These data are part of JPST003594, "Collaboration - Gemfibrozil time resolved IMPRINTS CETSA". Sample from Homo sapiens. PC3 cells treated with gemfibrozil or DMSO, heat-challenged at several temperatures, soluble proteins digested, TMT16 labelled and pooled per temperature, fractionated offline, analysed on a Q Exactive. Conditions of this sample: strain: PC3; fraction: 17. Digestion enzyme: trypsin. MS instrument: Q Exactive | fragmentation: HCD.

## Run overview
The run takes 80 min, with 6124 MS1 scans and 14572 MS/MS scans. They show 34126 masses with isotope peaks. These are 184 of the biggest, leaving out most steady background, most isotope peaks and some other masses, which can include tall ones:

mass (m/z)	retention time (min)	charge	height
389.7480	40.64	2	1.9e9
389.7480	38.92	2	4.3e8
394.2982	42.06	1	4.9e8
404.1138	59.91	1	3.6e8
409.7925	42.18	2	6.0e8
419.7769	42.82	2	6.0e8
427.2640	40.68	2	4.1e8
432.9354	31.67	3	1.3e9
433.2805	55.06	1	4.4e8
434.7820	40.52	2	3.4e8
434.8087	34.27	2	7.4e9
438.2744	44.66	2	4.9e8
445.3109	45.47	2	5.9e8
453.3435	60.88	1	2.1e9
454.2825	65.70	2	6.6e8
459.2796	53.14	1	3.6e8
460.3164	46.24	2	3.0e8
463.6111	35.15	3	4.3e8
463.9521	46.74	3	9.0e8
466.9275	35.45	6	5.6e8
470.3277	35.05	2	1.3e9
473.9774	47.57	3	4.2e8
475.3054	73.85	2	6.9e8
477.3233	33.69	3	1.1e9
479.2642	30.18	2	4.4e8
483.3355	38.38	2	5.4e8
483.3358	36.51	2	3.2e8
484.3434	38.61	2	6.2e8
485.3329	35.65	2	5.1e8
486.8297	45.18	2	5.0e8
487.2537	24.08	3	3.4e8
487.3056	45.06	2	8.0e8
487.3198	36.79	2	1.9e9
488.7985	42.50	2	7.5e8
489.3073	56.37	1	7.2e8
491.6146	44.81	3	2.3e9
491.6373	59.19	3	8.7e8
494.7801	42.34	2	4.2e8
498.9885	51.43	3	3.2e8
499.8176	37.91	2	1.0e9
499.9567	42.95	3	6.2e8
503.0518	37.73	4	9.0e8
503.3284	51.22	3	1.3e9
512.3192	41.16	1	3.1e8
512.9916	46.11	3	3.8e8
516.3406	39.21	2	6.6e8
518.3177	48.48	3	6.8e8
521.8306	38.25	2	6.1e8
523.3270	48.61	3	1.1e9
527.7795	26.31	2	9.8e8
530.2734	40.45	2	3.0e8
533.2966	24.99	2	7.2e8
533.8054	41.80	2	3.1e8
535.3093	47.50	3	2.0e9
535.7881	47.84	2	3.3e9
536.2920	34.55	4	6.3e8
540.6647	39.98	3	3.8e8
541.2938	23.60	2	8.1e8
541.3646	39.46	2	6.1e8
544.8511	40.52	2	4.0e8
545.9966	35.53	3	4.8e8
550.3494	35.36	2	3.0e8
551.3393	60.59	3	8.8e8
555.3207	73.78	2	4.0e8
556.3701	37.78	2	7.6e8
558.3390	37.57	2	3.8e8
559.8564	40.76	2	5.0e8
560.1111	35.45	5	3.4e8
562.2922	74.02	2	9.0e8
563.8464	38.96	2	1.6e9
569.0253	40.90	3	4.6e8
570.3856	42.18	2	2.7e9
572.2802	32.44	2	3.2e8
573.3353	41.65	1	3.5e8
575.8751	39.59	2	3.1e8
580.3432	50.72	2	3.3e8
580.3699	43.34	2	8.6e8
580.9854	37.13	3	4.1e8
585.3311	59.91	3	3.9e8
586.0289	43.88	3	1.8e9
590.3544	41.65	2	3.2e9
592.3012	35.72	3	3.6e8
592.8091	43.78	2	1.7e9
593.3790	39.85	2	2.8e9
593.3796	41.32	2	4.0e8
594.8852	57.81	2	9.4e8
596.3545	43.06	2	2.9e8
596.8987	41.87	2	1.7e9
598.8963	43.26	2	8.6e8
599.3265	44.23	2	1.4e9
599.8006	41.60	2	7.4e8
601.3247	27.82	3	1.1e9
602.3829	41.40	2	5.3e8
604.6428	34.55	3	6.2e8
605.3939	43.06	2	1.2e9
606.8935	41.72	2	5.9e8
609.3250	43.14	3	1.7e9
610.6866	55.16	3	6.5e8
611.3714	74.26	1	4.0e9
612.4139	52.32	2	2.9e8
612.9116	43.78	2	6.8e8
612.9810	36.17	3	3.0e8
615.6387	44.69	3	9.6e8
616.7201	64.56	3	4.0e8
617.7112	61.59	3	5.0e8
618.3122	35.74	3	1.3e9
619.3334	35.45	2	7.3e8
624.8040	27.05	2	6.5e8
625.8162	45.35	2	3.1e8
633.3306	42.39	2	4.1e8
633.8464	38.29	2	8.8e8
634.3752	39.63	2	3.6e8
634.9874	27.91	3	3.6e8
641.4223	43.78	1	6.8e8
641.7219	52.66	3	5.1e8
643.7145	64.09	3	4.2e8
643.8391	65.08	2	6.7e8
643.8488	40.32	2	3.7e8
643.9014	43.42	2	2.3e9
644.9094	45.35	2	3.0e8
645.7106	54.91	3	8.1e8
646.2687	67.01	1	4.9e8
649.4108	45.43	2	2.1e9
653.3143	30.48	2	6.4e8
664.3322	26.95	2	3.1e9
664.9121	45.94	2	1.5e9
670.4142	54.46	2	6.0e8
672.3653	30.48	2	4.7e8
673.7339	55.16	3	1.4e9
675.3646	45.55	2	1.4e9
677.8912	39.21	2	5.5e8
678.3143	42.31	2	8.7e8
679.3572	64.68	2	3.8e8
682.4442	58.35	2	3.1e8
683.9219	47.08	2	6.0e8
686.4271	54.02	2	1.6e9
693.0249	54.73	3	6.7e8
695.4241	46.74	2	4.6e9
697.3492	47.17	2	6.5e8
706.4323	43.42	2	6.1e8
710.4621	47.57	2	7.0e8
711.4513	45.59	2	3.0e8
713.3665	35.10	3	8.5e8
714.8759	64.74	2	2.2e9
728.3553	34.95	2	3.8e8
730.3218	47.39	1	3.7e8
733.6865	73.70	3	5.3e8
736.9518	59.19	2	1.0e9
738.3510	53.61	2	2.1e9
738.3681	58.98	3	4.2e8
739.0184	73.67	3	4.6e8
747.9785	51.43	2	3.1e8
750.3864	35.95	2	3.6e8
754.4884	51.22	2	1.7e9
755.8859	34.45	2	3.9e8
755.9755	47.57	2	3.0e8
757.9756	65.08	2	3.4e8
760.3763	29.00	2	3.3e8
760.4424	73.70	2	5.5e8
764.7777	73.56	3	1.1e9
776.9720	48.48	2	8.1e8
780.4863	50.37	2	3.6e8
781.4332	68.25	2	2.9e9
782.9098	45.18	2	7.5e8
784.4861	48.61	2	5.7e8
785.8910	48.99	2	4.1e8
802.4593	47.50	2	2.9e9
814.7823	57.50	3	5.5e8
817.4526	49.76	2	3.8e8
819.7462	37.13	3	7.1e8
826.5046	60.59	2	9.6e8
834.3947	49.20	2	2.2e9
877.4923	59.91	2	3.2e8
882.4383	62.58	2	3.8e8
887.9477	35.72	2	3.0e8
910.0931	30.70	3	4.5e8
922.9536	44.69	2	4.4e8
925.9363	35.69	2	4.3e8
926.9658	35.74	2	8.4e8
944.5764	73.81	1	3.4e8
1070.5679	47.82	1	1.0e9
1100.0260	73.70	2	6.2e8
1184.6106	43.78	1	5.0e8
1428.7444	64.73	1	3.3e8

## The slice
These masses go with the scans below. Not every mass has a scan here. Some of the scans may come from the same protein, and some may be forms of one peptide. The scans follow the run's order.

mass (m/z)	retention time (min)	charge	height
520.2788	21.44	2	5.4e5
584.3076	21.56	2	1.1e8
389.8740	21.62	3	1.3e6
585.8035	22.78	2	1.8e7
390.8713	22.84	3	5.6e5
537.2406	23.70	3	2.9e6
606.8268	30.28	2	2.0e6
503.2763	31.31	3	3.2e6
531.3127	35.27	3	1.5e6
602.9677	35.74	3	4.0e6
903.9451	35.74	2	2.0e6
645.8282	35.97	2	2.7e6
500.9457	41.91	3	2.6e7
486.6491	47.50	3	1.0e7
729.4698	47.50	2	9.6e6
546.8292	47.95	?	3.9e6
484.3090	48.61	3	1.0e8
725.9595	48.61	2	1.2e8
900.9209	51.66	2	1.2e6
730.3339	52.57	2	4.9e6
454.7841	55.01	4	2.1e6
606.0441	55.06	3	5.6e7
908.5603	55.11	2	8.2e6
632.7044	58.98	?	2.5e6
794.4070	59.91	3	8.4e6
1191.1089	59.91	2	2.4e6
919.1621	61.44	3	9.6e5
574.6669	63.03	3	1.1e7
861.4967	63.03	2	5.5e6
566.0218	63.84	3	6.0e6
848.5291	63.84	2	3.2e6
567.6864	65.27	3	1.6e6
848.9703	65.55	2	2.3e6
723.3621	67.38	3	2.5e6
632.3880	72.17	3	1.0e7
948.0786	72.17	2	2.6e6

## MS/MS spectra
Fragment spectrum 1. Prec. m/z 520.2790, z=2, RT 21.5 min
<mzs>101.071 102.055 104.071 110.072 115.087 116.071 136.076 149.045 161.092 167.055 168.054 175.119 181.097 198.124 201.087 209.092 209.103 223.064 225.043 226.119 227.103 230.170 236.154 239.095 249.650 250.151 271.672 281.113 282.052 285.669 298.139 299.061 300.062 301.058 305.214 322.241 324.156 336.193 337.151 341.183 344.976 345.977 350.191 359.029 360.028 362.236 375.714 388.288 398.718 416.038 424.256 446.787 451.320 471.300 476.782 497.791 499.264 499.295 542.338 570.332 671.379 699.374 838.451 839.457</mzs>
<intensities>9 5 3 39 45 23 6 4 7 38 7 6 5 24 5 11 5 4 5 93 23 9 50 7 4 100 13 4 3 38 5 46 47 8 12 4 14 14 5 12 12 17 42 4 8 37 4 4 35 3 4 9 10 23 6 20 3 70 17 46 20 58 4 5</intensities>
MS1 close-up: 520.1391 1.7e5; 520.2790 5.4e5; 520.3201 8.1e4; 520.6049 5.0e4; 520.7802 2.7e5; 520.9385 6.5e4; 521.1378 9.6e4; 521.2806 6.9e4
Assigned peaks: 116.071 -> y1 +P; 341.183 -> y3 +PQ; 362.236 -> b1 +[TMTpro]-G; 499.295 -> b2 +H; 570.332 -> b3 +A; 699.374 -> b4 +E; 350.191 -> b4^2+; 398.718 -> b5^2+ +P; 226.119 -> y2-18; 227.103 -> y2-17; 324.156 -> y3-17; 471.300 -> a2; 542.338 -> a3; 671.379 -> a4; 298.139 -> internal AEP; 101.071 -> Imm-Q; 102.055 -> Imm-E; 110.072 -> Imm-H; 305.214 -> cleaved tag
Ranking:
* [TMTpro]-GHAEPQP (confidence 0.99)
Source protein: Cytosolic acyl coenzyme A thioester hydrolase (ACOT7, O00154)

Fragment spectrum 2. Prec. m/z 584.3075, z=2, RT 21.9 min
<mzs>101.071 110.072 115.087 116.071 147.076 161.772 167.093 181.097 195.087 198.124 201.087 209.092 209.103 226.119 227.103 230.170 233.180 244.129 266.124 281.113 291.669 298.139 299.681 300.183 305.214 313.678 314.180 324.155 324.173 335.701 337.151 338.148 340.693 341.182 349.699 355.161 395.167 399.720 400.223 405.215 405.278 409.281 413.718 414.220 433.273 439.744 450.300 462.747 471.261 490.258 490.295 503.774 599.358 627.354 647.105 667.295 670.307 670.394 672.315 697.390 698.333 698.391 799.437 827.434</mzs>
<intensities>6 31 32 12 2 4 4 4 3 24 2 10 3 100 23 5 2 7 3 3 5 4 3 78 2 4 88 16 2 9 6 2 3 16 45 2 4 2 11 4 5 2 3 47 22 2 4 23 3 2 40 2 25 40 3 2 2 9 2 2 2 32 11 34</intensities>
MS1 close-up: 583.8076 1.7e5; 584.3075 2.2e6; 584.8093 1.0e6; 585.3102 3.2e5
Relative to scan 1, this peptide measures about 128.06 Da heavier. Shared peaks include scan 1's y1 and y3. Moved by the same mass, divided by the ion's charge: that scan's b1 to 490.295 (b2 here), b2 to 627.354 (b3 here), b3 to 698.391 (b4 here), b4 to 827.434 (b5 here), b4^2+ to 414.220 (b5^2+ here).
Assigned peaks: 116.071 -> y1 +P; 244.129 -> y2 +Q; 341.182 -> y3 +P; 433.273 -> b1 +[TMTpro]-Q; 490.295 -> b2 +G; 627.354 -> b3 +H; 698.391 -> b4 +A; 349.699 -> b4^2+; 827.434 -> b5 +E; 414.220 -> b5^2+; 462.747 -> b6^2+ +P; 226.119 -> y2-18; 227.103 -> y2-17; 324.155 -> y3-17; 340.693 -> b4-18^2+; 405.215 -> b5-18^2+; 405.278 -> a1; 599.358 -> a3; 670.394 -> a4; 799.437 -> a5; 167.093 -> internal GH-28; 195.087 -> internal GH; 201.087 -> internal AE; 209.103 -> internal HA; 266.124 -> internal GHA; 298.139 -> internal AEP; 337.151 -> internal EPQ-18; 338.148 -> internal HAE; 355.161 -> internal EPQ; 395.167 -> internal GHAE; 101.071 -> Imm-Q; 110.072 -> Imm-H; 305.214 -> cleaved tag
Ranking:
* [TMTpro]-QGHAEPQP (confidence 0.99)
Source protein: Cytosolic acyl coenzyme A thioester hydrolase (ACOT7, O00154)

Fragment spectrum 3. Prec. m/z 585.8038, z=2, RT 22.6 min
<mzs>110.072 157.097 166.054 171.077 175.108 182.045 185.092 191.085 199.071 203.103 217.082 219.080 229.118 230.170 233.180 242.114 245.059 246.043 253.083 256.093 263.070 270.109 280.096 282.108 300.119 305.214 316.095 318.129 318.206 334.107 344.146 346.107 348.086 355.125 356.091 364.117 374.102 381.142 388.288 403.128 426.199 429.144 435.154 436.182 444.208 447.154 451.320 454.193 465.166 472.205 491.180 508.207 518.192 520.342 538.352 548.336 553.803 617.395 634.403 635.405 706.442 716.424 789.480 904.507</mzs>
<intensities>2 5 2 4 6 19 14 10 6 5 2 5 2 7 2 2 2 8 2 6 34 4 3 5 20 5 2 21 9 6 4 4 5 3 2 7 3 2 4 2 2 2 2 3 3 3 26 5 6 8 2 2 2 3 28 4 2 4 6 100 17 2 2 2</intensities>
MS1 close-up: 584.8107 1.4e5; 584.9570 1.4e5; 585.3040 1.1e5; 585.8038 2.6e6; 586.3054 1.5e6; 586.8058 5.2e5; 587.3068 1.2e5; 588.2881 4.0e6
Assigned peaks: 451.320 -> y1 +K[TMTpro]; 538.352 -> y2 +S; 635.405 -> y3 +P; 706.442 -> y4 +A; 203.103 -> b2 +TT; 318.129 -> b3 +D; 465.166 -> b4 +M[Oxidation]; 520.342 -> y2-18; 617.395 -> y3-18; 789.480 -> y5-64; 904.507 -> y6-64; 185.092 -> b2-18; 300.119 -> b3-18; 447.154 -> b4-18; 472.205 -> b5-64; 518.192 -> b5-18; 175.108 -> a2; 553.803 -> precursor-64^2+; 191.085 -> internal M[Oxidation]A-28; 199.071 -> internal TD-18; 217.082 -> internal TD; 219.080 -> internal M[Oxidation]A; 263.070 -> internal DM[Oxidation]; 334.107 -> internal DM[Oxidation]A; 346.107 -> internal TDM[Oxidation]-18; 364.117 -> internal TDM[Oxidation]; 435.154 -> internal TDM[Oxidation]A; 305.214 -> cleaved tag
Ranking:
* TTDM[Oxidation]APSK[TMTpro] (confidence 0.99)
Source protein: Microtubule-associated protein 4 (MAP4, P27816)

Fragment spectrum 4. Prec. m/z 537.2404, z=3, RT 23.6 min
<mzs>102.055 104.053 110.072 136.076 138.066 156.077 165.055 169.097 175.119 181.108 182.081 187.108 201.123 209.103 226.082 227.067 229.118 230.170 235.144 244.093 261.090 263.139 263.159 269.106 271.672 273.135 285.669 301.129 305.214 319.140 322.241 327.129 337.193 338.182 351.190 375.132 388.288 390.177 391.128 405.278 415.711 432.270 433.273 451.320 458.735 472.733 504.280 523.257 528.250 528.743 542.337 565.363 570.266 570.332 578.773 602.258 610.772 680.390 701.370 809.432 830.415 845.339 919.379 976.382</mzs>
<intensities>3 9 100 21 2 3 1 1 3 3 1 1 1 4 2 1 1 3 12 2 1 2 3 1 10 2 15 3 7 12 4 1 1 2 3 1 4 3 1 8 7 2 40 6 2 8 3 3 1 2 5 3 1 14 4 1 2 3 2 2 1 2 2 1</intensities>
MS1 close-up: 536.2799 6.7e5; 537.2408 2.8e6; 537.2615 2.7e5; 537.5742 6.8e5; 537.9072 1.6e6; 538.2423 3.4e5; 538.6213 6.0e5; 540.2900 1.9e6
Assigned peaks: 182.081 -> y1 +Y; 319.140 -> y2 +H; 390.177 -> y3 +A; 433.273 -> b1 +[TMTpro]-Q; 570.332 -> b2 +H; 285.669 -> b2^2+; 701.370 -> b3 +M; 351.190 -> b3^2+; 830.415 -> b4 +E; 415.711 -> b4^2+; 472.733 -> b5^2+ +N; 610.772 -> b7^2+ +EM[Oxidation]; 301.129 -> y2-18; 845.339 -> y7-64; 976.382 -> y8-64; 528.250 -> b6-18^2+; 528.743 -> b6-17^2+; 602.258 -> b7-17^2+; 405.278 -> a1; 542.337 -> a2; 181.108 -> internal AH-28; 209.103 -> internal AH; 226.082 -> internal EN-18; 244.093 -> internal EN; 261.090 -> internal ME; 269.106 -> internal HM; 375.132 -> internal MEN; 391.128 -> internal NEM[Oxidation]; 102.055 -> Imm-E; 104.053 -> Imm-M; 110.072 -> Imm-H; 136.076 -> Imm-Y; 305.214 -> cleaved tag
Ranking:
* [TMTpro]-QHMENEM[Oxidation]AHY (confidence 0.99)
Source protein: Glycine--tRNA ligase (GARS1, P41250)

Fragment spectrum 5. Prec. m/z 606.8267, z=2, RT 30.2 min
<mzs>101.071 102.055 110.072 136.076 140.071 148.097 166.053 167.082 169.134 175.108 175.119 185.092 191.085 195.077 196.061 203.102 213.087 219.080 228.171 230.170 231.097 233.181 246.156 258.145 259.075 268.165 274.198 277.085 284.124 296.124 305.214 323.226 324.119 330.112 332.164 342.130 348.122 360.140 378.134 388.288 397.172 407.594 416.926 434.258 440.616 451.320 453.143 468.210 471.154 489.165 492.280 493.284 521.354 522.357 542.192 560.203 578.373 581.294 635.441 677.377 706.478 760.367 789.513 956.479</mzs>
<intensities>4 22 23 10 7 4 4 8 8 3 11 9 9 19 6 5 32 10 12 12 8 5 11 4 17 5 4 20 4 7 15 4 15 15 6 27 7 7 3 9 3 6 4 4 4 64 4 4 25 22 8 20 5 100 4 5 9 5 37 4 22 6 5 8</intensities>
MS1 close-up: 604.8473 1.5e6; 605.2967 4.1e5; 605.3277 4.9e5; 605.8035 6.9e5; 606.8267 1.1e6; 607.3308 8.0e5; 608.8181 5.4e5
Assigned peaks: 451.320 -> y1 +K[TMTpro]; 522.357 -> y2 +A; 635.441 -> y3 +L; 706.478 -> y4 +A; 231.097 -> b2 +ET; 360.140 -> b3 +E; 789.513 -> y5-64; 213.087 -> b2-18; 342.130 -> b3-18; 489.165 -> b4-18; 560.203 -> b5-18; 102.055 -> a1; 203.102 -> a2; 191.085 -> internal M[Oxidation]A-28; 219.080 -> internal M[Oxidation]A; 259.075 -> internal EM[Oxidation]-18; 277.085 -> internal EM[Oxidation]; 330.112 -> internal EM[Oxidation]A-18; 332.164 -> internal M[Oxidation]AL; 348.122 -> internal EM[Oxidation]A; 378.134 -> internal TEM[Oxidation]; 305.214 -> cleaved tag
Ranking:
* ETEM[Oxidation]ALAK[TMTpro] (confidence 0.99)
Source protein: Microtubule-associated protein 4 (MAP4, P27816)

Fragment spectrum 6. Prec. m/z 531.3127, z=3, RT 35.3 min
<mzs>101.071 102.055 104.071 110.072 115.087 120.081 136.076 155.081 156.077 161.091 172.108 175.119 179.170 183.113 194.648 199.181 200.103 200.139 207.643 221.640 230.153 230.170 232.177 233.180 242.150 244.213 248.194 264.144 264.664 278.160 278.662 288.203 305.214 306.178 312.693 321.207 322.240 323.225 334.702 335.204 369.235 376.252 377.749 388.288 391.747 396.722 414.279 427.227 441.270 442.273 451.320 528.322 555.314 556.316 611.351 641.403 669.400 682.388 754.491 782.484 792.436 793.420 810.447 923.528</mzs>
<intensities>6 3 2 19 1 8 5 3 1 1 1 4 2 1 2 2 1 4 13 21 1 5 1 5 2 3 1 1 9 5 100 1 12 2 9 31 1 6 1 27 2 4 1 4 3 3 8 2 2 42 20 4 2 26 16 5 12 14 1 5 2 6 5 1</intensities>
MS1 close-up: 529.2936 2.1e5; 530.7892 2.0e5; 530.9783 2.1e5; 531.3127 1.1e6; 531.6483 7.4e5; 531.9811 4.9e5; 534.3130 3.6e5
Assigned peaks: 451.320 -> y1 +K[TMTpro]; 611.351 -> y2 +C[Carbamidomethyl]; 306.178 -> y2^2+; 682.388 -> y3 +A; 810.447 -> y4 +Q; 923.528 -> y5 +L; 442.273 -> b1 +[TMTpro]-H; 221.640 -> b1^2+; 556.316 -> b2 +N; 278.662 -> b2^2+; 669.400 -> b3 +L; 335.204 -> b3^2+; 782.484 -> b4 +L; 391.747 -> b4^2+; 792.436 -> y4-18; 793.420 -> y4-17; 414.279 -> a1; 528.322 -> a2; 641.403 -> a3; 754.491 -> a4; 172.108 -> internal QA-28; 200.103 -> internal QA; 242.150 -> internal LQ; 101.071 -> Imm-Q; 110.072 -> Imm-H; 305.214 -> cleaved tag
Ranking:
* [TMTpro]-HNLLQAC[Carbamidomethyl]K[TMTpro] (confidence 0.99)
Source protein: Structural maintenance of chromosomes protein 1A (SMC1A, Q14683)

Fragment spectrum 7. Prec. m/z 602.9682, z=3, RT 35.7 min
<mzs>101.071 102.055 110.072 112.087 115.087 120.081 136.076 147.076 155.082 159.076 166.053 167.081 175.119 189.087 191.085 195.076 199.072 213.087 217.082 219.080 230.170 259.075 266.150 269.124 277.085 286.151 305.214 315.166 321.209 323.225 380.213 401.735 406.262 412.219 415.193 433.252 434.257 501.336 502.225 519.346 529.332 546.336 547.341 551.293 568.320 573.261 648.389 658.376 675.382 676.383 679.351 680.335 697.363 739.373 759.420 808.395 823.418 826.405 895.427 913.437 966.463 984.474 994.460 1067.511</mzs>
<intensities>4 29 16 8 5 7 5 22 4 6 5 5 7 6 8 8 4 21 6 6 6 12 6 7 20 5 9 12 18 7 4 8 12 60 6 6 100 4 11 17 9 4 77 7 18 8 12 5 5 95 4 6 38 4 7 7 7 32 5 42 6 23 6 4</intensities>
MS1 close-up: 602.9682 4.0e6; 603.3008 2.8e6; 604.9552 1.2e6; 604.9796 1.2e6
Assigned peaks: 147.076 -> y1 +Q; 315.166 -> y3 +PA; 412.219 -> y4 +P; 568.320 -> y5 +R; 697.363 -> y6 +E; 826.405 -> y7 +E; 913.437 -> y8 +S; 984.474 -> y9 +A; 434.257 -> b1 +[TMTpro]-E; 547.341 -> b2 +I; 676.383 -> b3 +E; 823.418 -> b4 +M[Oxidation]; 551.293 -> y5-17; 679.351 -> y6-18; 680.335 -> y6-17; 808.395 -> y7-18; 895.427 -> y8-18; 966.463 -> y9-18; 1067.511 -> y10-64; 529.332 -> b2-18; 658.376 -> b3-18; 759.420 -> b4-64; 406.262 -> a1; 519.346 -> a2; 648.389 -> a3; 159.076 -> internal AS; 189.087 -> internal SE-28; 191.085 -> internal M[Oxidation]A-28; 199.072 -> internal SE-18; 217.082 -> internal SE; 219.080 -> internal M[Oxidation]A; 259.075 -> internal EM[Oxidation]-18; 266.150 -> internal PPA; 277.085 -> internal EM[Oxidation]; 286.151 -> internal ER; 415.193 -> internal EER; 502.225 -> internal SEER; 101.071 -> Imm-Q; 102.055 -> Imm-E; 112.087 -> Imm-R-17; 305.214 -> cleaved tag
Ranking:
* [TMTpro]-EIEM[Oxidation]ASEERPPAQ (confidence 0.99)
Source protein: Microtubule-associated protein 4 (MAP4, P27816)

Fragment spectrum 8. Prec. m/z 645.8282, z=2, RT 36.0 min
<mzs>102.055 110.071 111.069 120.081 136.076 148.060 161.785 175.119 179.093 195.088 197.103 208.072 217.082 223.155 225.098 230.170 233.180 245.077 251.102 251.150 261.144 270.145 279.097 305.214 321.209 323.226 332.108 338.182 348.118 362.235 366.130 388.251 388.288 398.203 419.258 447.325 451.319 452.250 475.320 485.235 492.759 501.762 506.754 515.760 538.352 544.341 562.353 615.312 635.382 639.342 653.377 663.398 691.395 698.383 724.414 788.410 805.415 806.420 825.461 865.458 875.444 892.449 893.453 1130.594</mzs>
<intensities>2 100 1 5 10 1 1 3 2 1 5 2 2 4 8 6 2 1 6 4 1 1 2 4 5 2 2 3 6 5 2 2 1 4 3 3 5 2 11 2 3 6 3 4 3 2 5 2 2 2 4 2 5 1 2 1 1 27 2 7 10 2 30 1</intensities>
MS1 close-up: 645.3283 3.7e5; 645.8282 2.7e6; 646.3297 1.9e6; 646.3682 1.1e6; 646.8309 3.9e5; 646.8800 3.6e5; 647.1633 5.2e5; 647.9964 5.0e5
Assigned peaks: 148.060 -> y1 +E; 261.144 -> y2 +L; 398.203 -> y3 +H; 485.235 -> y4 +S; 362.235 -> b1 +[TMTpro]-G; 475.320 -> b2 +I; 562.353 -> b3 +S; 691.395 -> b4 +E; 806.420 -> b5 +D; 893.453 -> b6 +S; 515.760 -> b7^2+ +H; 544.341 -> b3-18; 788.410 -> b5-18; 875.444 -> b6-18; 506.754 -> b7-18^2+; 447.325 -> a2; 663.398 -> a4; 865.458 -> a6; 197.103 -> internal SH-28; 217.082 -> internal SE; 223.155 -> internal HL-28; 225.098 -> internal SH; 245.077 -> internal ED; 251.150 -> internal HL; 332.108 -> internal SED; 338.182 -> internal SHL; 102.055 -> Imm-E; 110.071 -> Imm-H; 305.214 -> cleaved tag
Ranking:
* [TMTpro]-GISEDSHLE (confidence 0.99)
Source protein: Microtubule-associated protein 4 (MAP4, P27816)

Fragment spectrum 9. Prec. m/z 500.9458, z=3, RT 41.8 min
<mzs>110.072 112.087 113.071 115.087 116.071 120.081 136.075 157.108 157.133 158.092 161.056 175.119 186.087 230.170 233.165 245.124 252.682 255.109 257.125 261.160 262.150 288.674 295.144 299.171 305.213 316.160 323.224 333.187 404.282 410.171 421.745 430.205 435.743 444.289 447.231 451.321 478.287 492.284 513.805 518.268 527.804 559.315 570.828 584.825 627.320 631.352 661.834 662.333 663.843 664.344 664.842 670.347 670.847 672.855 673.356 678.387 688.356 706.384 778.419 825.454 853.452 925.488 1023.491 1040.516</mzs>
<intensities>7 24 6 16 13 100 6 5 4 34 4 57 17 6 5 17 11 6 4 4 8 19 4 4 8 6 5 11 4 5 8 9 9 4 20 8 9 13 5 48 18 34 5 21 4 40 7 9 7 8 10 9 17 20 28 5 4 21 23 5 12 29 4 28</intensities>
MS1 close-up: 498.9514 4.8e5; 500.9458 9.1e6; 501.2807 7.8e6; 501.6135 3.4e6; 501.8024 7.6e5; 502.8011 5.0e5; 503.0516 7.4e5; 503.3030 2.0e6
Assigned peaks: 175.119 -> y1 +R; 262.150 -> y2 +S; 333.187 -> y3 +A; 447.231 -> y4 +N; 518.268 -> y5 +A; 631.352 -> y6 +L; 778.419 -> y7 +F; 925.488 -> y8 +F; 1040.516 -> y9 +D; 288.674 -> b2^2+ +[TMTpro]-RD; 435.743 -> b4^2+ +FF; 492.284 -> b5^2+ +L; 527.804 -> b6^2+ +A; 584.825 -> b7^2+ +N; 157.108 -> y1-18; 158.092 -> y1-17; 245.124 -> y2-17; 316.160 -> y3-17; 430.205 -> y4-17; 1023.491 -> y9-17; 559.315 -> b2-17; 706.384 -> b3-17; 853.452 -> b4-17; 186.087 -> internal AN; 233.165 -> internal FL-28; 257.125 -> internal ANA; 261.160 -> internal FL; 295.144 -> internal FF; 299.171 -> internal LAN; 410.171 -> internal DFF; 112.087 -> Imm-R-17; 120.081 -> Imm-F; 305.213 -> cleaved tag
Ranking:
* [TMTpro]-RDFFLANASR (confidence 0.99)
Source protein: Calpain-1 catalytic subunit (CAPN1, P07384)

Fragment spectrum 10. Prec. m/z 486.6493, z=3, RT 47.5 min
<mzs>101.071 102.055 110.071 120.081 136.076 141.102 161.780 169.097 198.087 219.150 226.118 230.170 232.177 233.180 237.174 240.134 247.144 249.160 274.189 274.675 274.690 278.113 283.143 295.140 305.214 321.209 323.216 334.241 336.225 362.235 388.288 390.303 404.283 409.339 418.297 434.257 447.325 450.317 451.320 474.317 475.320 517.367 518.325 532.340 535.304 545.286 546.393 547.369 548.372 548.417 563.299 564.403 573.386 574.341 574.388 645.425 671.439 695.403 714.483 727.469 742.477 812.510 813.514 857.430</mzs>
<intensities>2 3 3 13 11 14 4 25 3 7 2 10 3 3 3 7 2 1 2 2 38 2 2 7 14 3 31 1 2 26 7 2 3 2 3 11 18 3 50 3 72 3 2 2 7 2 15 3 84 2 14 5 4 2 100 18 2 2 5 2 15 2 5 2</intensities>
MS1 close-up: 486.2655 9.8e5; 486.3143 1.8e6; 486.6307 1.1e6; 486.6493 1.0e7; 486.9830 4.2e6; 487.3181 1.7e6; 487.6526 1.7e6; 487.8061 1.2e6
Assigned peaks: 451.320 -> y1 +K[TMTpro]; 548.372 -> y2 +P; 274.690 -> y2^2+; 645.425 -> y3 +P; 323.216 -> y3^2+; 362.235 -> b1 +[TMTpro]-G; 475.320 -> b2 +L; 574.388 -> b3 +V; 671.439 -> b4 +P; 742.477 -> b5 +A; 813.514 -> b6 +A; 334.241 -> a1; 447.325 -> a2; 546.393 -> a3; 714.483 -> a5; 141.102 -> internal PA-28; 169.097 -> internal PA; 240.134 -> internal PAA; 305.214 -> cleaved tag
Ranking:
* [TMTpro]-GLVPAAPPK[TMTpro] (confidence 0.99)
Source protein: Microtubule-associated protein 4 (MAP4, P27816)

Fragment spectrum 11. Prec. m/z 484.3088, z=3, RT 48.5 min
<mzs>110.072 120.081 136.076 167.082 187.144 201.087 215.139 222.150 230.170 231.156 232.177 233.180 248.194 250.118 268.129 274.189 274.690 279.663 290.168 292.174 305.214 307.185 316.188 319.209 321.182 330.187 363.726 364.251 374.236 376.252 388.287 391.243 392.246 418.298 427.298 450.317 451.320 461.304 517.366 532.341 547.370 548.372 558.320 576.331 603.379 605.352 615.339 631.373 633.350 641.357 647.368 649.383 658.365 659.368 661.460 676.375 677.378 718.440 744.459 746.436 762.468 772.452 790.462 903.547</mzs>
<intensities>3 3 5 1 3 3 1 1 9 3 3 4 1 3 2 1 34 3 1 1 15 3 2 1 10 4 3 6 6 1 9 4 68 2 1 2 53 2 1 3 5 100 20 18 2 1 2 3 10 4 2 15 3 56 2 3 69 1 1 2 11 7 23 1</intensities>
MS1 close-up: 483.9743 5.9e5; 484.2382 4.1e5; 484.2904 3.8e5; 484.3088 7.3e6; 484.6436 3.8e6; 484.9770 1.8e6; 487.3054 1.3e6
Assigned peaks: 451.320 -> y1 +K[TMTpro]; 548.372 -> y2 +P; 274.690 -> y2^2+; 661.460 -> y3 +L; 392.246 -> b1 +[TMTpro]-S; 576.331 -> b3 +PS; 677.378 -> b4 +T; 790.462 -> b5 +L; 903.547 -> b6 +L; 558.320 -> b3-18; 659.368 -> b4-18; 772.452 -> b5-18; 364.251 -> a1; 461.304 -> a2; 649.383 -> a4; 762.468 -> a5; 187.144 -> internal TL-28; 215.139 -> internal TL; 305.214 -> cleaved tag
Ranking:
* [TMTpro]-SPSTLLPK[TMTpro] (confidence 0.99)
Source protein: Microtubule-associated protein 4 (MAP4, P27816)

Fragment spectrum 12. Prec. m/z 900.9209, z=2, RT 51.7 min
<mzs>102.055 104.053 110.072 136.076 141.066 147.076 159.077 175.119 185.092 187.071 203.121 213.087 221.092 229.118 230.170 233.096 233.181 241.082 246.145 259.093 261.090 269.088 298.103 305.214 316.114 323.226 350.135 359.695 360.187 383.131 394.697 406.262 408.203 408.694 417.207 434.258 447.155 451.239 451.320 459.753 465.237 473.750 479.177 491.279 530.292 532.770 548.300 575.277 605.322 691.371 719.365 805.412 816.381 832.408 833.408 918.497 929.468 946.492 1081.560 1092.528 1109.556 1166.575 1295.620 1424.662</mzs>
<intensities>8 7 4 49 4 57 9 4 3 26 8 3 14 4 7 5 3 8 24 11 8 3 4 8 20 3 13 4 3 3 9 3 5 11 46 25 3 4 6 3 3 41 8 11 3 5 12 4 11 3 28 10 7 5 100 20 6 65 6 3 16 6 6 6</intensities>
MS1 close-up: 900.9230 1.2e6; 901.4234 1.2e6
Assigned peaks: 147.076 -> y1 +Q; 246.145 -> y2 +V; 434.258 -> b1 +[TMTpro]-E; 491.279 -> b2 +G; 548.300 -> b3 +G; 605.322 -> b4 +G; 719.365 -> b5 +N; 833.408 -> b6 +N; 946.492 -> b7 +L; 1109.556 -> b8 +Y; 1166.575 -> b9 +G; 1295.620 -> b10 +E; 1424.662 -> b11 +E; 229.118 -> y2-17; 530.292 -> b3-18; 816.381 -> b6-17; 929.468 -> b7-17; 1092.528 -> b8-17; 406.262 -> a1; 691.371 -> a5; 805.412 -> a6; 918.497 -> a7; 1081.560 -> a8; 159.077 -> internal GE-28; 187.071 -> internal GE; 221.092 -> internal YG; 233.096 -> internal EM-28; 241.082 -> internal EE-18; 259.093 -> internal EE; 261.090 -> internal EM; 298.103 -> internal GEE-18; 316.114 -> internal GEE; 350.135 -> internal YGE; 447.155 -> internal GEEM; 479.177 -> internal YGEE; 102.055 -> Imm-E; 104.053 -> Imm-M; 136.076 -> Imm-Y; 305.214 -> cleaved tag
Ranking:
* [TMTpro]-EGGGNNLYGEEMVQ (confidence 0.99)
Source protein: Glutathione synthetase (GSS, P48637)

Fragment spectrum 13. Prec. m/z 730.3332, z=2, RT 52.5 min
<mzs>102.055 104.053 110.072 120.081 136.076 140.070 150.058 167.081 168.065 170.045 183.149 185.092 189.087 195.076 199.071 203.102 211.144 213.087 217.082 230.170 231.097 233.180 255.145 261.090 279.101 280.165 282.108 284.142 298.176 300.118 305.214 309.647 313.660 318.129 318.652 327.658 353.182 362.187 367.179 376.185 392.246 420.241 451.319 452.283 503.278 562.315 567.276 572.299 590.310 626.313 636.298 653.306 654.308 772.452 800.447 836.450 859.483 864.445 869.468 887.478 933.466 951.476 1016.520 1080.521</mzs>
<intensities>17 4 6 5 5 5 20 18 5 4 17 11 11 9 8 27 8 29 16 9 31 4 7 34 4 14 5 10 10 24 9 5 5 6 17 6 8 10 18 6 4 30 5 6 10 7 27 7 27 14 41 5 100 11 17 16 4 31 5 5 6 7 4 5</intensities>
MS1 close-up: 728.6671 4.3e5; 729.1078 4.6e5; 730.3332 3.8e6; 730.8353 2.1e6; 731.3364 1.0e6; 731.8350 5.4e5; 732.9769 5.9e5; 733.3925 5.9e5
Assigned peaks: 150.058 -> y1 +M; 279.101 -> y2 +E; 420.241 -> b1 +[TMTpro]-D; 567.276 -> b2 +M[Oxidation]; 654.308 -> b3 +S; 864.445 -> b5 +PL; 951.476 -> b6 +S; 1080.521 -> b7 +E; 261.090 -> y2-18; 503.278 -> b2-64; 590.310 -> b3-64; 636.298 -> b3-18; 800.447 -> b5-64; 887.478 -> b6-64; 933.466 -> b6-18; 1016.520 -> b7-64; 392.246 -> a1; 626.313 -> a3; 836.450 -> a5; 280.165 -> internal SPL-18; 298.176 -> internal SPL; 300.118 -> internal SET-18; 318.129 -> internal SET; 102.055 -> Imm-E; 104.053 -> Imm-M; 305.214 -> cleaved tag
Ranking:
* [TMTpro]-DM[Oxidation]SPLSETEM (confidence 0.99)
Source protein: Microtubule-associated protein 4 (MAP4, P27816)

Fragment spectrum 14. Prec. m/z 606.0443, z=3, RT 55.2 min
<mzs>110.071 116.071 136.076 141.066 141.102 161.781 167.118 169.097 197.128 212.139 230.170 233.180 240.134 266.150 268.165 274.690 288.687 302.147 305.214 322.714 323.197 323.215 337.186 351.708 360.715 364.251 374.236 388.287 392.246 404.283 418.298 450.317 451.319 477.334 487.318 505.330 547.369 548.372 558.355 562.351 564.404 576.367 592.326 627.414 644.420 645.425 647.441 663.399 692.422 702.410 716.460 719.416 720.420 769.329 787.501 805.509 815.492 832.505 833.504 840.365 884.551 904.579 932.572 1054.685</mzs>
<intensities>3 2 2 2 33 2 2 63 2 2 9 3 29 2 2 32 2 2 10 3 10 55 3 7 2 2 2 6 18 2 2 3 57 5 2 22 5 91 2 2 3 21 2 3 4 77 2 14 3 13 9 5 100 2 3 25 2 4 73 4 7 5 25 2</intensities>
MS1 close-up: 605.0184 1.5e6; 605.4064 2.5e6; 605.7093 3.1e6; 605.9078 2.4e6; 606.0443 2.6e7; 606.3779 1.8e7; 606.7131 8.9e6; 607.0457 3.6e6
Compared with scan 10, the neutral mass is about 358.18 Da heavier. Shared peaks include that scan's y1, y2, y2^2+, y3 and y3^2+. Moved by the same mass: that scan's b1 to 720.420 (b5 here), b2 to 833.504 (b6 here), b3 to 932.572 (b7 here).
Assigned peaks: 451.319 -> y1 +K[TMTpro]; 548.372 -> y2 +P; 274.690 -> y2^2+; 645.425 -> y3 +P; 323.215 -> y3^2+; 716.460 -> y4 +A; 787.501 -> y5 +A; 884.551 -> y6 +P; 392.246 -> b1 +[TMTpro]-S; 505.330 -> b2 +L; 576.367 -> b3 +A; 663.399 -> b4 +S; 720.420 -> b5 +G; 833.504 -> b6 +L; 932.572 -> b7 +V; 627.414 -> y3-18; 487.318 -> b2-18; 558.355 -> b3-18; 702.410 -> b5-18; 815.492 -> b6-18; 364.251 -> a1; 477.334 -> a2; 692.422 -> a5; 805.509 -> a6; 904.579 -> a7; 141.102 -> internal PA-28; 169.097 -> internal PA; 197.128 -> internal VP; 240.134 -> internal PAA; 266.150 -> internal APP; 268.165 -> internal VPA; 337.186 -> internal PAAP; 305.214 -> cleaved tag
Ranking:
* [TMTpro]-SLASGLVPAAPPK[TMTpro] (confidence 0.99)
Source protein: Microtubule-associated protein 4 (MAP4, P27816)

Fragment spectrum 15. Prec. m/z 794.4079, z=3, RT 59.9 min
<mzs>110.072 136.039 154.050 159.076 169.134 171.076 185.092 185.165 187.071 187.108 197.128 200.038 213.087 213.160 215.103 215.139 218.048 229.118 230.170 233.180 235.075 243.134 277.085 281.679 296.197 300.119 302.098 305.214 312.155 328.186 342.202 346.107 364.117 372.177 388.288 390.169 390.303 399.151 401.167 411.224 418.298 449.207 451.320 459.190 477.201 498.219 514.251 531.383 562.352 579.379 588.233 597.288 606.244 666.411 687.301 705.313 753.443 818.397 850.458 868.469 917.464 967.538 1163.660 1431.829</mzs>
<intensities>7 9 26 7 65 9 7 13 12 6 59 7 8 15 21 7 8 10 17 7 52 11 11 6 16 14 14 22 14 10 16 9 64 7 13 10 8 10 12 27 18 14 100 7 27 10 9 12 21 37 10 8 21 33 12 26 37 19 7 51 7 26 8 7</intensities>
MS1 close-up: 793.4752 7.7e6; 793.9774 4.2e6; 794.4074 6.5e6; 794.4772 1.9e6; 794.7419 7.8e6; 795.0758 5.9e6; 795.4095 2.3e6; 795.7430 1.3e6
Assigned peaks: 451.320 -> y1 +K[TMTpro]; 579.379 -> y2 +Q; 666.411 -> y3 +S; 753.443 -> y4 +S; 868.469 -> y5 +D; 967.538 -> y6 +V; 1163.660 -> y8 +PV; 235.075 -> b2 +SM[Oxidation]; 364.117 -> b3 +E; 477.201 -> b4 +I; 606.244 -> b5 +E; 705.313 -> b6 +V; 818.397 -> b7 +L; 917.464 -> b8 +V; 562.352 -> y2-17; 281.679 -> y2-17^2+; 850.458 -> y5-18; 171.076 -> b2-64; 300.119 -> b3-64; 346.107 -> b3-18; 459.190 -> b4-18; 588.233 -> b5-18; 687.301 -> b6-18; 449.207 -> a4; 159.076 -> internal DA-28; 169.134 -> internal PV-28; 185.092 -> internal DP-28; 185.165 -> internal VL-28; 187.071 -> internal DA; 187.108 -> internal VD-28; 197.128 -> internal PV; 213.087 -> internal DP; 213.160 -> internal VL; 215.103 -> internal VD; 215.139 -> internal EI-28; 229.118 -> internal EV; 243.134 -> internal EI; 277.085 -> internal M[Oxidation]E; 296.197 -> internal PVV; 302.098 -> internal DAD; 312.155 -> internal DPV; 328.186 -> internal LVD; 342.202 -> internal IEV; 372.177 -> internal EIE; 390.169 -> internal M[Oxidation]EI; 399.151 -> internal DADP; 401.167 -> internal VDAD; 411.224 -> internal DPVV; 305.214 -> cleaved tag
Ranking:
* SM[Oxidation]EIEVLVDADPVVDSSQK[TMTpro] (confidence 0.99)
Source protein: Cytosolic acyl coenzyme A thioester hydrolase (ACOT7, O00154)

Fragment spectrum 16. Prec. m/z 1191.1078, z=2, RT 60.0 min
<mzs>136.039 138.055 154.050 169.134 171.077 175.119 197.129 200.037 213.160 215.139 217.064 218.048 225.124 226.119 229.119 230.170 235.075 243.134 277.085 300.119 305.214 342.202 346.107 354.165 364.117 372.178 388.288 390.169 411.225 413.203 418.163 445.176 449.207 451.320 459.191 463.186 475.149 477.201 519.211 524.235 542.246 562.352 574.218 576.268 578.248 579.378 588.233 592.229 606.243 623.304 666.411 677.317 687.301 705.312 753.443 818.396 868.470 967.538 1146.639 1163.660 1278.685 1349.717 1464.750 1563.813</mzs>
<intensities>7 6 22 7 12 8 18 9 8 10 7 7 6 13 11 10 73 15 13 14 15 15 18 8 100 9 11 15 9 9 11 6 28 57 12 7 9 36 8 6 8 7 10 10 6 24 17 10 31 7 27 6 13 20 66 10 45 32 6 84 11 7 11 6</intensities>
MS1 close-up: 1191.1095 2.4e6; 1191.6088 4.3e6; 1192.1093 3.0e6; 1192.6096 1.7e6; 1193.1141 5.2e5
The same neutral mass as scan 15, in a different charge state and at about the same time. Shared peaks include that scan's b7, y1, y2, y3, y4, y5, y6 and y8.
Assigned peaks: 451.320 -> y1 +K[TMTpro]; 579.378 -> y2 +Q; 666.411 -> y3 +S; 753.443 -> y4 +S; 868.470 -> y5 +D; 967.538 -> y6 +V; 1163.660 -> y8 +PV; 1278.685 -> y9 +D; 1349.717 -> y10 +A; 1464.750 -> y11 +D; 1563.813 -> y12 +V; 235.075 -> b2 +SM[Oxidation]; 364.117 -> b3 +E; 477.201 -> b4 +I; 606.243 -> b5 +E; 705.312 -> b6 +V; 818.396 -> b7 +L; 562.352 -> y2-17; 1146.639 -> y8-17; 171.077 -> b2-64; 217.064 -> b2-18; 300.119 -> b3-64; 346.107 -> b3-18; 413.203 -> b4-64; 459.191 -> b4-18; 542.246 -> b5-64; 588.233 -> b5-18; 687.301 -> b6-18; 449.207 -> a4; 578.248 -> a5; 677.317 -> a6; 169.134 -> internal PV-28; 197.129 -> internal PV; 213.160 -> internal VL; 215.139 -> internal EI-28; 225.124 -> internal EI-18; 229.119 -> internal EV; 243.134 -> internal EI; 277.085 -> internal M[Oxidation]E; 342.202 -> internal IEV; 354.165 -> internal EIE-18; 372.178 -> internal EIE; 390.169 -> internal M[Oxidation]EI; 411.225 -> internal DPVV; 519.211 -> internal M[Oxidation]EIE; 305.214 -> cleaved tag
Ranking:
* SM[Oxidation]EIEVLVDADPVVDSSQK[TMTpro] (confidence 0.99)
Source protein: Cytosolic acyl coenzyme A thioester hydrolase (ACOT7, O00154)

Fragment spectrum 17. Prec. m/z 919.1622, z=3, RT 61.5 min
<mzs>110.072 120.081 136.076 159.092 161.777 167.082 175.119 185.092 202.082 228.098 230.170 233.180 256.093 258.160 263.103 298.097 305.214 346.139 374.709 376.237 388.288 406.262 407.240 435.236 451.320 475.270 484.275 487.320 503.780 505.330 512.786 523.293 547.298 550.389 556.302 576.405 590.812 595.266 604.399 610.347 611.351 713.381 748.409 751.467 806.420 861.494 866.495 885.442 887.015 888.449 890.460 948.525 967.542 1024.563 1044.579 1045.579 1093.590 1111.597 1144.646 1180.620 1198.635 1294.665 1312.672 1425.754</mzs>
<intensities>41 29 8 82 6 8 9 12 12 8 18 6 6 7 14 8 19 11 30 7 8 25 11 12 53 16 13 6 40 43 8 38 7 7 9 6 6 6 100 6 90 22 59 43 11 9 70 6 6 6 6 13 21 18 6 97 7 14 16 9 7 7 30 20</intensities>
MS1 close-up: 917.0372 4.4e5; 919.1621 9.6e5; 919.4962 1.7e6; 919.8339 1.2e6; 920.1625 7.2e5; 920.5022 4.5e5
Assigned peaks: 451.320 -> y1 +K[TMTpro]; 611.351 -> y2 +C[Carbamidomethyl]; 748.409 -> y3 +H; 374.709 -> y3^2+; 861.494 -> y4 +I; 948.525 -> y5 +S; 1045.579 -> y6 +P; 523.293 -> y6^2+; 1144.646 -> y7 +V; 406.262 -> b1 +[TMTpro]-T; 505.330 -> b2 +V; 604.399 -> b3 +V; 751.467 -> b4 +F; 866.495 -> b5 +D; 967.542 -> b6 +T; 1024.563 -> b7 +G; 1111.597 -> b8 +S; 1198.635 -> b9 +S; 1312.672 -> b10 +N; 1425.754 -> b11 +L; 487.320 -> b2-18; 1093.590 -> b8-18; 1180.620 -> b9-18; 1294.665 -> b10-18; 576.405 -> a3; 167.082 -> internal PS-18; 185.092 -> internal PS; 202.082 -> internal SN; 263.103 -> internal FD; 298.097 -> internal HC[Carbamidomethyl]; 435.236 -> internal PSIH; 595.266 -> internal PSIHC[Carbamidomethyl]; 110.072 -> Imm-H; 120.081 -> Imm-F; 159.092 -> Imm-W; 305.214 -> cleaved tag
Ranking:
* [TMTpro]-TVVFDTGSSNLWVPSIHC[Carbamidomethyl]K[TMTpro] (confidence 0.99)
Source protein: Cathepsin D (CTSD, P07339)

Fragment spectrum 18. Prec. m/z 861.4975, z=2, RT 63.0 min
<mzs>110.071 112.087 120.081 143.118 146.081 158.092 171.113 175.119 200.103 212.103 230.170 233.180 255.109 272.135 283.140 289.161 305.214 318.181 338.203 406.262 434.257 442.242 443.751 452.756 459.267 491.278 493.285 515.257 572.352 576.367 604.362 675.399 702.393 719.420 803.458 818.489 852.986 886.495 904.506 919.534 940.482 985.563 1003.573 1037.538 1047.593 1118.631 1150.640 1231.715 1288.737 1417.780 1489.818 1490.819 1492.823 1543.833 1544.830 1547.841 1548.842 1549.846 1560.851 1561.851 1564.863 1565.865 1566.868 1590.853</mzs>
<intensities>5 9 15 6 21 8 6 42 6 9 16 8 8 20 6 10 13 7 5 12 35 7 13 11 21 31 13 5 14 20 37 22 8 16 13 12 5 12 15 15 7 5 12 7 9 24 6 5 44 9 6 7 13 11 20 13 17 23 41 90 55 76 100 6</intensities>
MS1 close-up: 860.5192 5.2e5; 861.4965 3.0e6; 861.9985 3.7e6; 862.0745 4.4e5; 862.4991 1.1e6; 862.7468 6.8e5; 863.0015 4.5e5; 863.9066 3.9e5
Assigned peaks: 175.119 -> y1 +R; 289.161 -> y2 +N; 459.267 -> y4 +GL; 572.352 -> y5 +L; 719.420 -> y6 +F; 818.489 -> y7 +V; 919.534 -> y8 +T; 1047.593 -> y9 +Q; 1118.631 -> y10 +A; 1231.715 -> y11 +I; 1288.737 -> y12 +G; 434.257 -> b1 +[TMTpro]-E; 491.278 -> b2 +G; 604.362 -> b3 +I; 675.399 -> b4 +A; 803.458 -> b5 +Q; 904.506 -> b6 +T; 1003.573 -> b7 +V; 1150.640 -> b8 +F; 158.092 -> y1-17; 272.135 -> y2-17; 442.242 -> y4-17; 702.393 -> y6-17; 886.495 -> b6-18; 985.563 -> b7-18; 406.262 -> a1; 576.367 -> a3; 852.986 -> precursor-17^2+; 143.118 -> internal GI-28; 171.113 -> internal GI; 200.103 -> internal AQ; 318.181 -> internal FLG; 112.087 -> Imm-R-17; 120.081 -> Imm-F; 305.214 -> cleaved tag
Ranking:
* [TMTpro]-EGIAQTVFLGLNR (confidence 0.99)
Source protein: Glutathione synthetase (GSS, P48637)

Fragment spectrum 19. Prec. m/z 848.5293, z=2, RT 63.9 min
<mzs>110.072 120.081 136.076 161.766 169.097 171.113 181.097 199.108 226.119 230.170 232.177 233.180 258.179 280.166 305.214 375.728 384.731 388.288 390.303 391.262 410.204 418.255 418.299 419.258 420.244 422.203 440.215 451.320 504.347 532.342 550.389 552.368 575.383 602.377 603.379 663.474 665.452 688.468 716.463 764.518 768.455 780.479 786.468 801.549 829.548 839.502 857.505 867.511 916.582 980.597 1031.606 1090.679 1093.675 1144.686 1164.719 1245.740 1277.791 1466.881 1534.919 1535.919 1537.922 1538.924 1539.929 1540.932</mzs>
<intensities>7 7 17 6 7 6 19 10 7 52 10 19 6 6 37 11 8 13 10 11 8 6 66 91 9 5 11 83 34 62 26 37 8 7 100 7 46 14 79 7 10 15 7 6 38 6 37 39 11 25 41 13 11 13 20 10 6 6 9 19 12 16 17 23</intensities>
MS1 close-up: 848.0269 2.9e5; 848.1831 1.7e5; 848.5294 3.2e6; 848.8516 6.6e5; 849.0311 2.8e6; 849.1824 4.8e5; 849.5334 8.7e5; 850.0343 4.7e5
Assigned peaks: 451.320 -> y1 +K[TMTpro]; 552.368 -> y2 +T; 665.452 -> y3 +L; 780.479 -> y4 +D; 867.511 -> y5 +S; 980.597 -> y6 +L; 1093.675 -> y7 +L; 1164.719 -> y8 +A; 1277.791 -> y9 +I; 419.258 -> b1 +[TMTpro]-N; 532.342 -> b2 +I; 603.379 -> b3 +A; 716.463 -> b4 +L; 829.548 -> b5 +L; 916.582 -> b6 +S; 1031.606 -> b7 +D; 1144.686 -> b8 +L; 1245.740 -> b9 +T; 391.262 -> a1; 504.347 -> a2; 575.383 -> a3; 688.468 -> a4; 801.549 -> a5; 305.214 -> cleaved tag
Ranking:
* [TMTpro]-NIALLSDLTK[TMTpro] (confidence 0.99)
Source protein: Thioredoxin-dependent peroxide reductase, mitochondrial (PRDX3, P30048)

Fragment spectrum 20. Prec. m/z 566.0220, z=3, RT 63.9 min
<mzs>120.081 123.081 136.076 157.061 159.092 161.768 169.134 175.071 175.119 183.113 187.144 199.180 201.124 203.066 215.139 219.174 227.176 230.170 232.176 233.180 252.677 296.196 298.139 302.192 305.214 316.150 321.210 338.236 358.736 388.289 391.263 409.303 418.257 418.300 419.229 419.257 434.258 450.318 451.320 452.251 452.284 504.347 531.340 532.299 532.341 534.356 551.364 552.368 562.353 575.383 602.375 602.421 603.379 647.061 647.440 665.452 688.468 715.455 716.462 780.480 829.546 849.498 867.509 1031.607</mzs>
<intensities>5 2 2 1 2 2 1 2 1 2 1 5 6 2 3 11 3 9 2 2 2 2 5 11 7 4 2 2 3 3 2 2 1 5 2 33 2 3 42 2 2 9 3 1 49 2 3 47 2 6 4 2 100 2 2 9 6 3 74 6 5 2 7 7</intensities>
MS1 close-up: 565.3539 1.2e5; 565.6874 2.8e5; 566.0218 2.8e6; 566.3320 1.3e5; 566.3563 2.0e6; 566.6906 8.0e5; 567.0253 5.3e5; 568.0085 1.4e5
Same neutral mass as scan 19, in a different charge state and at about the same time. Recurring here: scan 19's b4, b5, b7, y1, y2, y3, y4 and y5.
Assigned peaks: 451.320 -> y1 +K[TMTpro]; 552.368 -> y2 +T; 665.452 -> y3 +L; 780.480 -> y4 +D; 867.509 -> y5 +S; 434.258 -> y5^2+; 419.257 -> b1 +[TMTpro]-N; 532.341 -> b2 +I; 603.379 -> b3 +A; 716.462 -> b4 +L; 829.546 -> b5 +L; 1031.607 -> b7 +SD; 534.356 -> y2-18; 647.440 -> y3-18; 849.498 -> y5-18; 391.263 -> a1; 504.347 -> a2; 575.383 -> a3; 688.468 -> a4; 175.071 -> internal SD-28; 183.113 -> internal LS-18; 187.144 -> internal LT-28; 199.180 -> internal LL-28; 201.124 -> internal LS; 203.066 -> internal SD; 215.139 -> internal LT; 227.176 -> internal LL; 298.139 -> internal LSD-18; 316.150 -> internal LSD; 305.214 -> cleaved tag
Ranking:
* [TMTpro]-NIALLSDLTK[TMTpro] (confidence 0.99)
Source protein: Thioredoxin-dependent peroxide reductase, mitochondrial (PRDX3, P30048)

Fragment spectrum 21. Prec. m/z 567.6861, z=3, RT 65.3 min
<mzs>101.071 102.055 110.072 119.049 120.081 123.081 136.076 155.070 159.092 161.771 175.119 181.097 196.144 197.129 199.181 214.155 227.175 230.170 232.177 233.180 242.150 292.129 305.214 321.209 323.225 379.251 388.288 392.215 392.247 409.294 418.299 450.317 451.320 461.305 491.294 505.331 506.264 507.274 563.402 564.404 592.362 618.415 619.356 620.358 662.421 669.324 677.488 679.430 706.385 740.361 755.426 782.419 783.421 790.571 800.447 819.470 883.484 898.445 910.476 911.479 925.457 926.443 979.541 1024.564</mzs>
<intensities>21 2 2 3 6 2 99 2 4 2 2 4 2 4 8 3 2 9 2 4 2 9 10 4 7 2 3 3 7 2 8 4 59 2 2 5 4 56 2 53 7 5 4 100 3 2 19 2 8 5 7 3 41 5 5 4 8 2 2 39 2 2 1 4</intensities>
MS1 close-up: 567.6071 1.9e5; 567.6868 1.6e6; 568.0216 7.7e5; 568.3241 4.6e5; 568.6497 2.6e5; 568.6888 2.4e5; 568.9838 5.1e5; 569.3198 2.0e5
Assigned peaks: 451.320 -> y1 +K[TMTpro]; 564.404 -> y2 +L; 677.488 -> y3 +I; 790.571 -> y4 +I; 392.247 -> b1 +[TMTpro]-S; 507.274 -> b2 +D; 620.358 -> b3 +L; 783.421 -> b4 +Y; 911.479 -> b5 +Q; 1024.564 -> b6 +I; 592.362 -> a3; 755.426 -> a4; 883.484 -> a5; 199.181 -> internal II-28; 214.155 -> internal QI-28; 227.175 -> internal II; 242.150 -> internal QI; 292.129 -> internal YQ; 101.071 -> Imm-Q; 136.076 -> Imm-Y; 305.214 -> cleaved tag
Ranking:
* [TMTpro]-SDLYQIILK[TMTpro] (confidence 0.99)
Source protein: Calpain-1 catalytic subunit (CAPN1, P07384)

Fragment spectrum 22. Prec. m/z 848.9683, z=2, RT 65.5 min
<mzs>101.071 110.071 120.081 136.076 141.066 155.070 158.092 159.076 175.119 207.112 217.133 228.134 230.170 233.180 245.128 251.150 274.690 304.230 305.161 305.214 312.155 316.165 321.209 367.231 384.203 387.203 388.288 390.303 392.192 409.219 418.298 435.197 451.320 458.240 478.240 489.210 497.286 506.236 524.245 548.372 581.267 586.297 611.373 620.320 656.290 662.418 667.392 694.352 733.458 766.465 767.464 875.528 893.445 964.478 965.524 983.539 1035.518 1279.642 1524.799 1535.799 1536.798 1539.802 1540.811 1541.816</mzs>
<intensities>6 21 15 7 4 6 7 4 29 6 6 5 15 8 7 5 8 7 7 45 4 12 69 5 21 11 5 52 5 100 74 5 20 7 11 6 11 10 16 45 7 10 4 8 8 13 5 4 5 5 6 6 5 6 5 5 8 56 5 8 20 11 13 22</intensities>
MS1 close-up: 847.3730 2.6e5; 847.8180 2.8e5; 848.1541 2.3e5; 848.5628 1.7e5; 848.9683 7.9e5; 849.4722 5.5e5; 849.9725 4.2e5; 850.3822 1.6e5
Assigned peaks: 175.119 -> y1 +R; 409.219 -> y3 +SF; 524.245 -> y4 +N[Deamidated]; 581.267 -> y5 +G; 694.352 -> y6 +I; 893.445 -> y8 +AQ; 964.478 -> y9 +A; 1035.518 -> y10 +A; 1279.642 -> y12 +PF; 418.298 -> b1 +[TMTpro]-L; 662.418 -> b3 +PF; 733.458 -> b4 +A; 875.528 -> b6 +AA; 158.092 -> y1-17; 305.161 -> y2-17; 392.192 -> y3-17; 506.236 -> y4-18; 390.303 -> a1; 217.133 -> internal PF-28; 245.128 -> internal PF; 316.165 -> internal PFA; 387.203 -> internal PFAA; 458.240 -> internal PFAAA; 586.297 -> internal PFAAAQ; 101.071 -> Imm-Q; 120.081 -> Imm-F; 305.214 -> cleaved tag
Ranking:
* [TMTpro]-LPFAAAQIGN[Deamidated]SFR (confidence 0.99)
Source protein: Glycine--tRNA ligase (GARS1, P41250)

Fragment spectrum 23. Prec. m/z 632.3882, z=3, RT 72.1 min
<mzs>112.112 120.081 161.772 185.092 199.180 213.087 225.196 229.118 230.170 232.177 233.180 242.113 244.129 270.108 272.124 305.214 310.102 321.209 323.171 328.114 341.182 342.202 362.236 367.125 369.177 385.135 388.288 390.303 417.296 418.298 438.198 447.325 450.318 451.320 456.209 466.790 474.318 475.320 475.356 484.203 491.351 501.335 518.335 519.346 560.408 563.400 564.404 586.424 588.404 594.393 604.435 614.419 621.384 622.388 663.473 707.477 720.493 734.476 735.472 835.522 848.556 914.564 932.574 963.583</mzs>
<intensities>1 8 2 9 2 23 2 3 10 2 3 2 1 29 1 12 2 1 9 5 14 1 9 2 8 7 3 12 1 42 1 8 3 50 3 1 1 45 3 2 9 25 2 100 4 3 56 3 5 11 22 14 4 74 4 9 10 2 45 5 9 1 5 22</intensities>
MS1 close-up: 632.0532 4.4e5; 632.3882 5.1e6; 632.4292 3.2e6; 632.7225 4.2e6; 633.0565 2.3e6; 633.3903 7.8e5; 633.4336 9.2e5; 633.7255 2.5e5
Assigned peaks: 451.320 -> y1 +K[TMTpro]; 564.404 -> y2 +I; 663.473 -> y3 +V; 720.493 -> y4 +G; 835.522 -> y5 +N[Deamidated]; 932.574 -> y6 +P; 466.790 -> y6^2+; 362.236 -> b1 +[TMTpro]-G; 475.320 -> b2 +L; 622.388 -> b3 +F; 735.472 -> b4 +I; 848.556 -> b5 +I; 963.583 -> b6 +D; 447.325 -> a2; 594.393 -> a3; 707.477 -> a4; 185.092 -> internal DP-28; 213.087 -> internal DP; 229.118 -> internal ID; 270.108 -> internal PN[Deamidated]G; 272.124 -> internal N[Deamidated]GV; 328.114 -> internal DPN[Deamidated]; 342.202 -> internal IID; 369.177 -> internal PN[Deamidated]GV; 385.135 -> internal DPN[Deamidated]G; 120.081 -> Imm-F; 305.214 -> cleaved tag
Ranking:
* [TMTpro]-GLFIIDPN[Deamidated]GVIK[TMTpro] (confidence 0.99)
Source protein: Thioredoxin-dependent peroxide reductase, mitochondrial (PRDX3, P30048)

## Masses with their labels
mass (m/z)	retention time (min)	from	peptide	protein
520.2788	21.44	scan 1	[TMTpro]-GHAEPQP	ACOT7
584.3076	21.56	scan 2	[TMTpro]-QGHAEPQP	ACOT7
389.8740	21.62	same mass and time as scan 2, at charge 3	[TMTpro]-QGHAEPQP	ACOT7
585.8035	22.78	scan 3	TTDM[Oxidation]APSK[TMTpro]	MAP4
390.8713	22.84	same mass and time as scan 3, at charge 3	TTDM[Oxidation]APSK[TMTpro]	MAP4
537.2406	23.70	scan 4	[TMTpro]-QHMENEM[Oxidation]AHY	GARS1
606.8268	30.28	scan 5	ETEM[Oxidation]ALAK[TMTpro]	MAP4
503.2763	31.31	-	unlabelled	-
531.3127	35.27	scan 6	[TMTpro]-HNLLQAC[Carbamidomethyl]K[TMTpro]	SMC1A
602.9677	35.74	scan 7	[TMTpro]-EIEM[Oxidation]ASEERPPAQ	MAP4
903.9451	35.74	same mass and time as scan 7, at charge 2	[TMTpro]-EIEM[Oxidation]ASEERPPAQ	MAP4
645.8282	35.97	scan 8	[TMTpro]-GISEDSHLE	MAP4
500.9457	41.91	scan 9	[TMTpro]-RDFFLANASR	CAPN1
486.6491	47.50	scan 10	[TMTpro]-GLVPAAPPK[TMTpro]	MAP4
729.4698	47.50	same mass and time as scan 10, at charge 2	[TMTpro]-GLVPAAPPK[TMTpro]	MAP4
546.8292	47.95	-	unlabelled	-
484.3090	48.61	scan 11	[TMTpro]-SPSTLLPK[TMTpro]	MAP4
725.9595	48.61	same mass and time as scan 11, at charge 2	[TMTpro]-SPSTLLPK[TMTpro]	MAP4
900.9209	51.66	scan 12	[TMTpro]-EGGGNNLYGEEMVQ	GSS
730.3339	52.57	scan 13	[TMTpro]-DM[Oxidation]SPLSETEM	MAP4
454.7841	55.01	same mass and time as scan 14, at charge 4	[TMTpro]-SLASGLVPAAPPK[TMTpro]	MAP4
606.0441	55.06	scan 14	[TMTpro]-SLASGLVPAAPPK[TMTpro]	MAP4
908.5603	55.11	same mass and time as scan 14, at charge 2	[TMTpro]-SLASGLVPAAPPK[TMTpro]	MAP4
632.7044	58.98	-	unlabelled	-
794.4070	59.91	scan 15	SM[Oxidation]EIEVLVDADPVVDSSQK[TMTpro]	ACOT7
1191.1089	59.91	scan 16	SM[Oxidation]EIEVLVDADPVVDSSQK[TMTpro]	ACOT7
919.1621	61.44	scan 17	[TMTpro]-TVVFDTGSSNLWVPSIHC[Carbamidomethyl]K[TMTpro]	CTSD
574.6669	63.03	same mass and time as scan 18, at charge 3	[TMTpro]-EGIAQTVFLGLNR	GSS
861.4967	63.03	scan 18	[TMTpro]-EGIAQTVFLGLNR	GSS
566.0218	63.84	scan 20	[TMTpro]-NIALLSDLTK[TMTpro]	PRDX3
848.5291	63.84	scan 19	[TMTpro]-NIALLSDLTK[TMTpro]	PRDX3
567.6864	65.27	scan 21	[TMTpro]-SDLYQIILK[TMTpro]	CAPN1
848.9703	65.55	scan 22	[TMTpro]-LPFAAAQIGN[Deamidated]SFR	GARS1
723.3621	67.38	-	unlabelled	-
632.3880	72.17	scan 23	[TMTpro]-GLFIIDPN[Deamidated]GVIK[TMTpro]	PRDX3
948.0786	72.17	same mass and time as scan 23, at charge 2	[TMTpro]-GLFIIDPN[Deamidated]GVIK[TMTpro]	PRDX3

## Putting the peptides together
- Scans 1, 2, 15 and 16: 3 peptides of Cytosolic acyl coenzyme A thioester hydrolase (ACOT7, O00154). These scans cover residues 303-321 and 373-380 of its 380 residues.
- Scans 3, 5, 7, 8, 10, 11, 13 and 14: 8 peptides of Microtubule-associated protein 4 (MAP4, P27816). These scans cover residues 225-237, 247-262, 505-514, 600-608, 742-754 and 825-832 of its 1152 residues.
- Scans 4 and 22: 2 peptides of Glycine--tRNA ligase (GARS1, P41250). These scans cover residues 319-331 and 431-440 of its 739 residues.
- Scans 9 and 21: 2 peptides of Calpain-1 catalytic subunit (CAPN1, P07384). These scans cover residues 232-240 and 462-471 of its 714 residues.
- Scans 12 and 18: 2 peptides of Glutathione synthetase (GSS, P48637). These scans cover residues 113-125 and 368-381 of its 474 residues.
- Scans 19, 20 and 23: 2 peptides of Thioredoxin-dependent peroxide reductase, mitochondrial (PRDX3, P30048). These scans cover residues 157-166 and 185-196 of its 256 residues.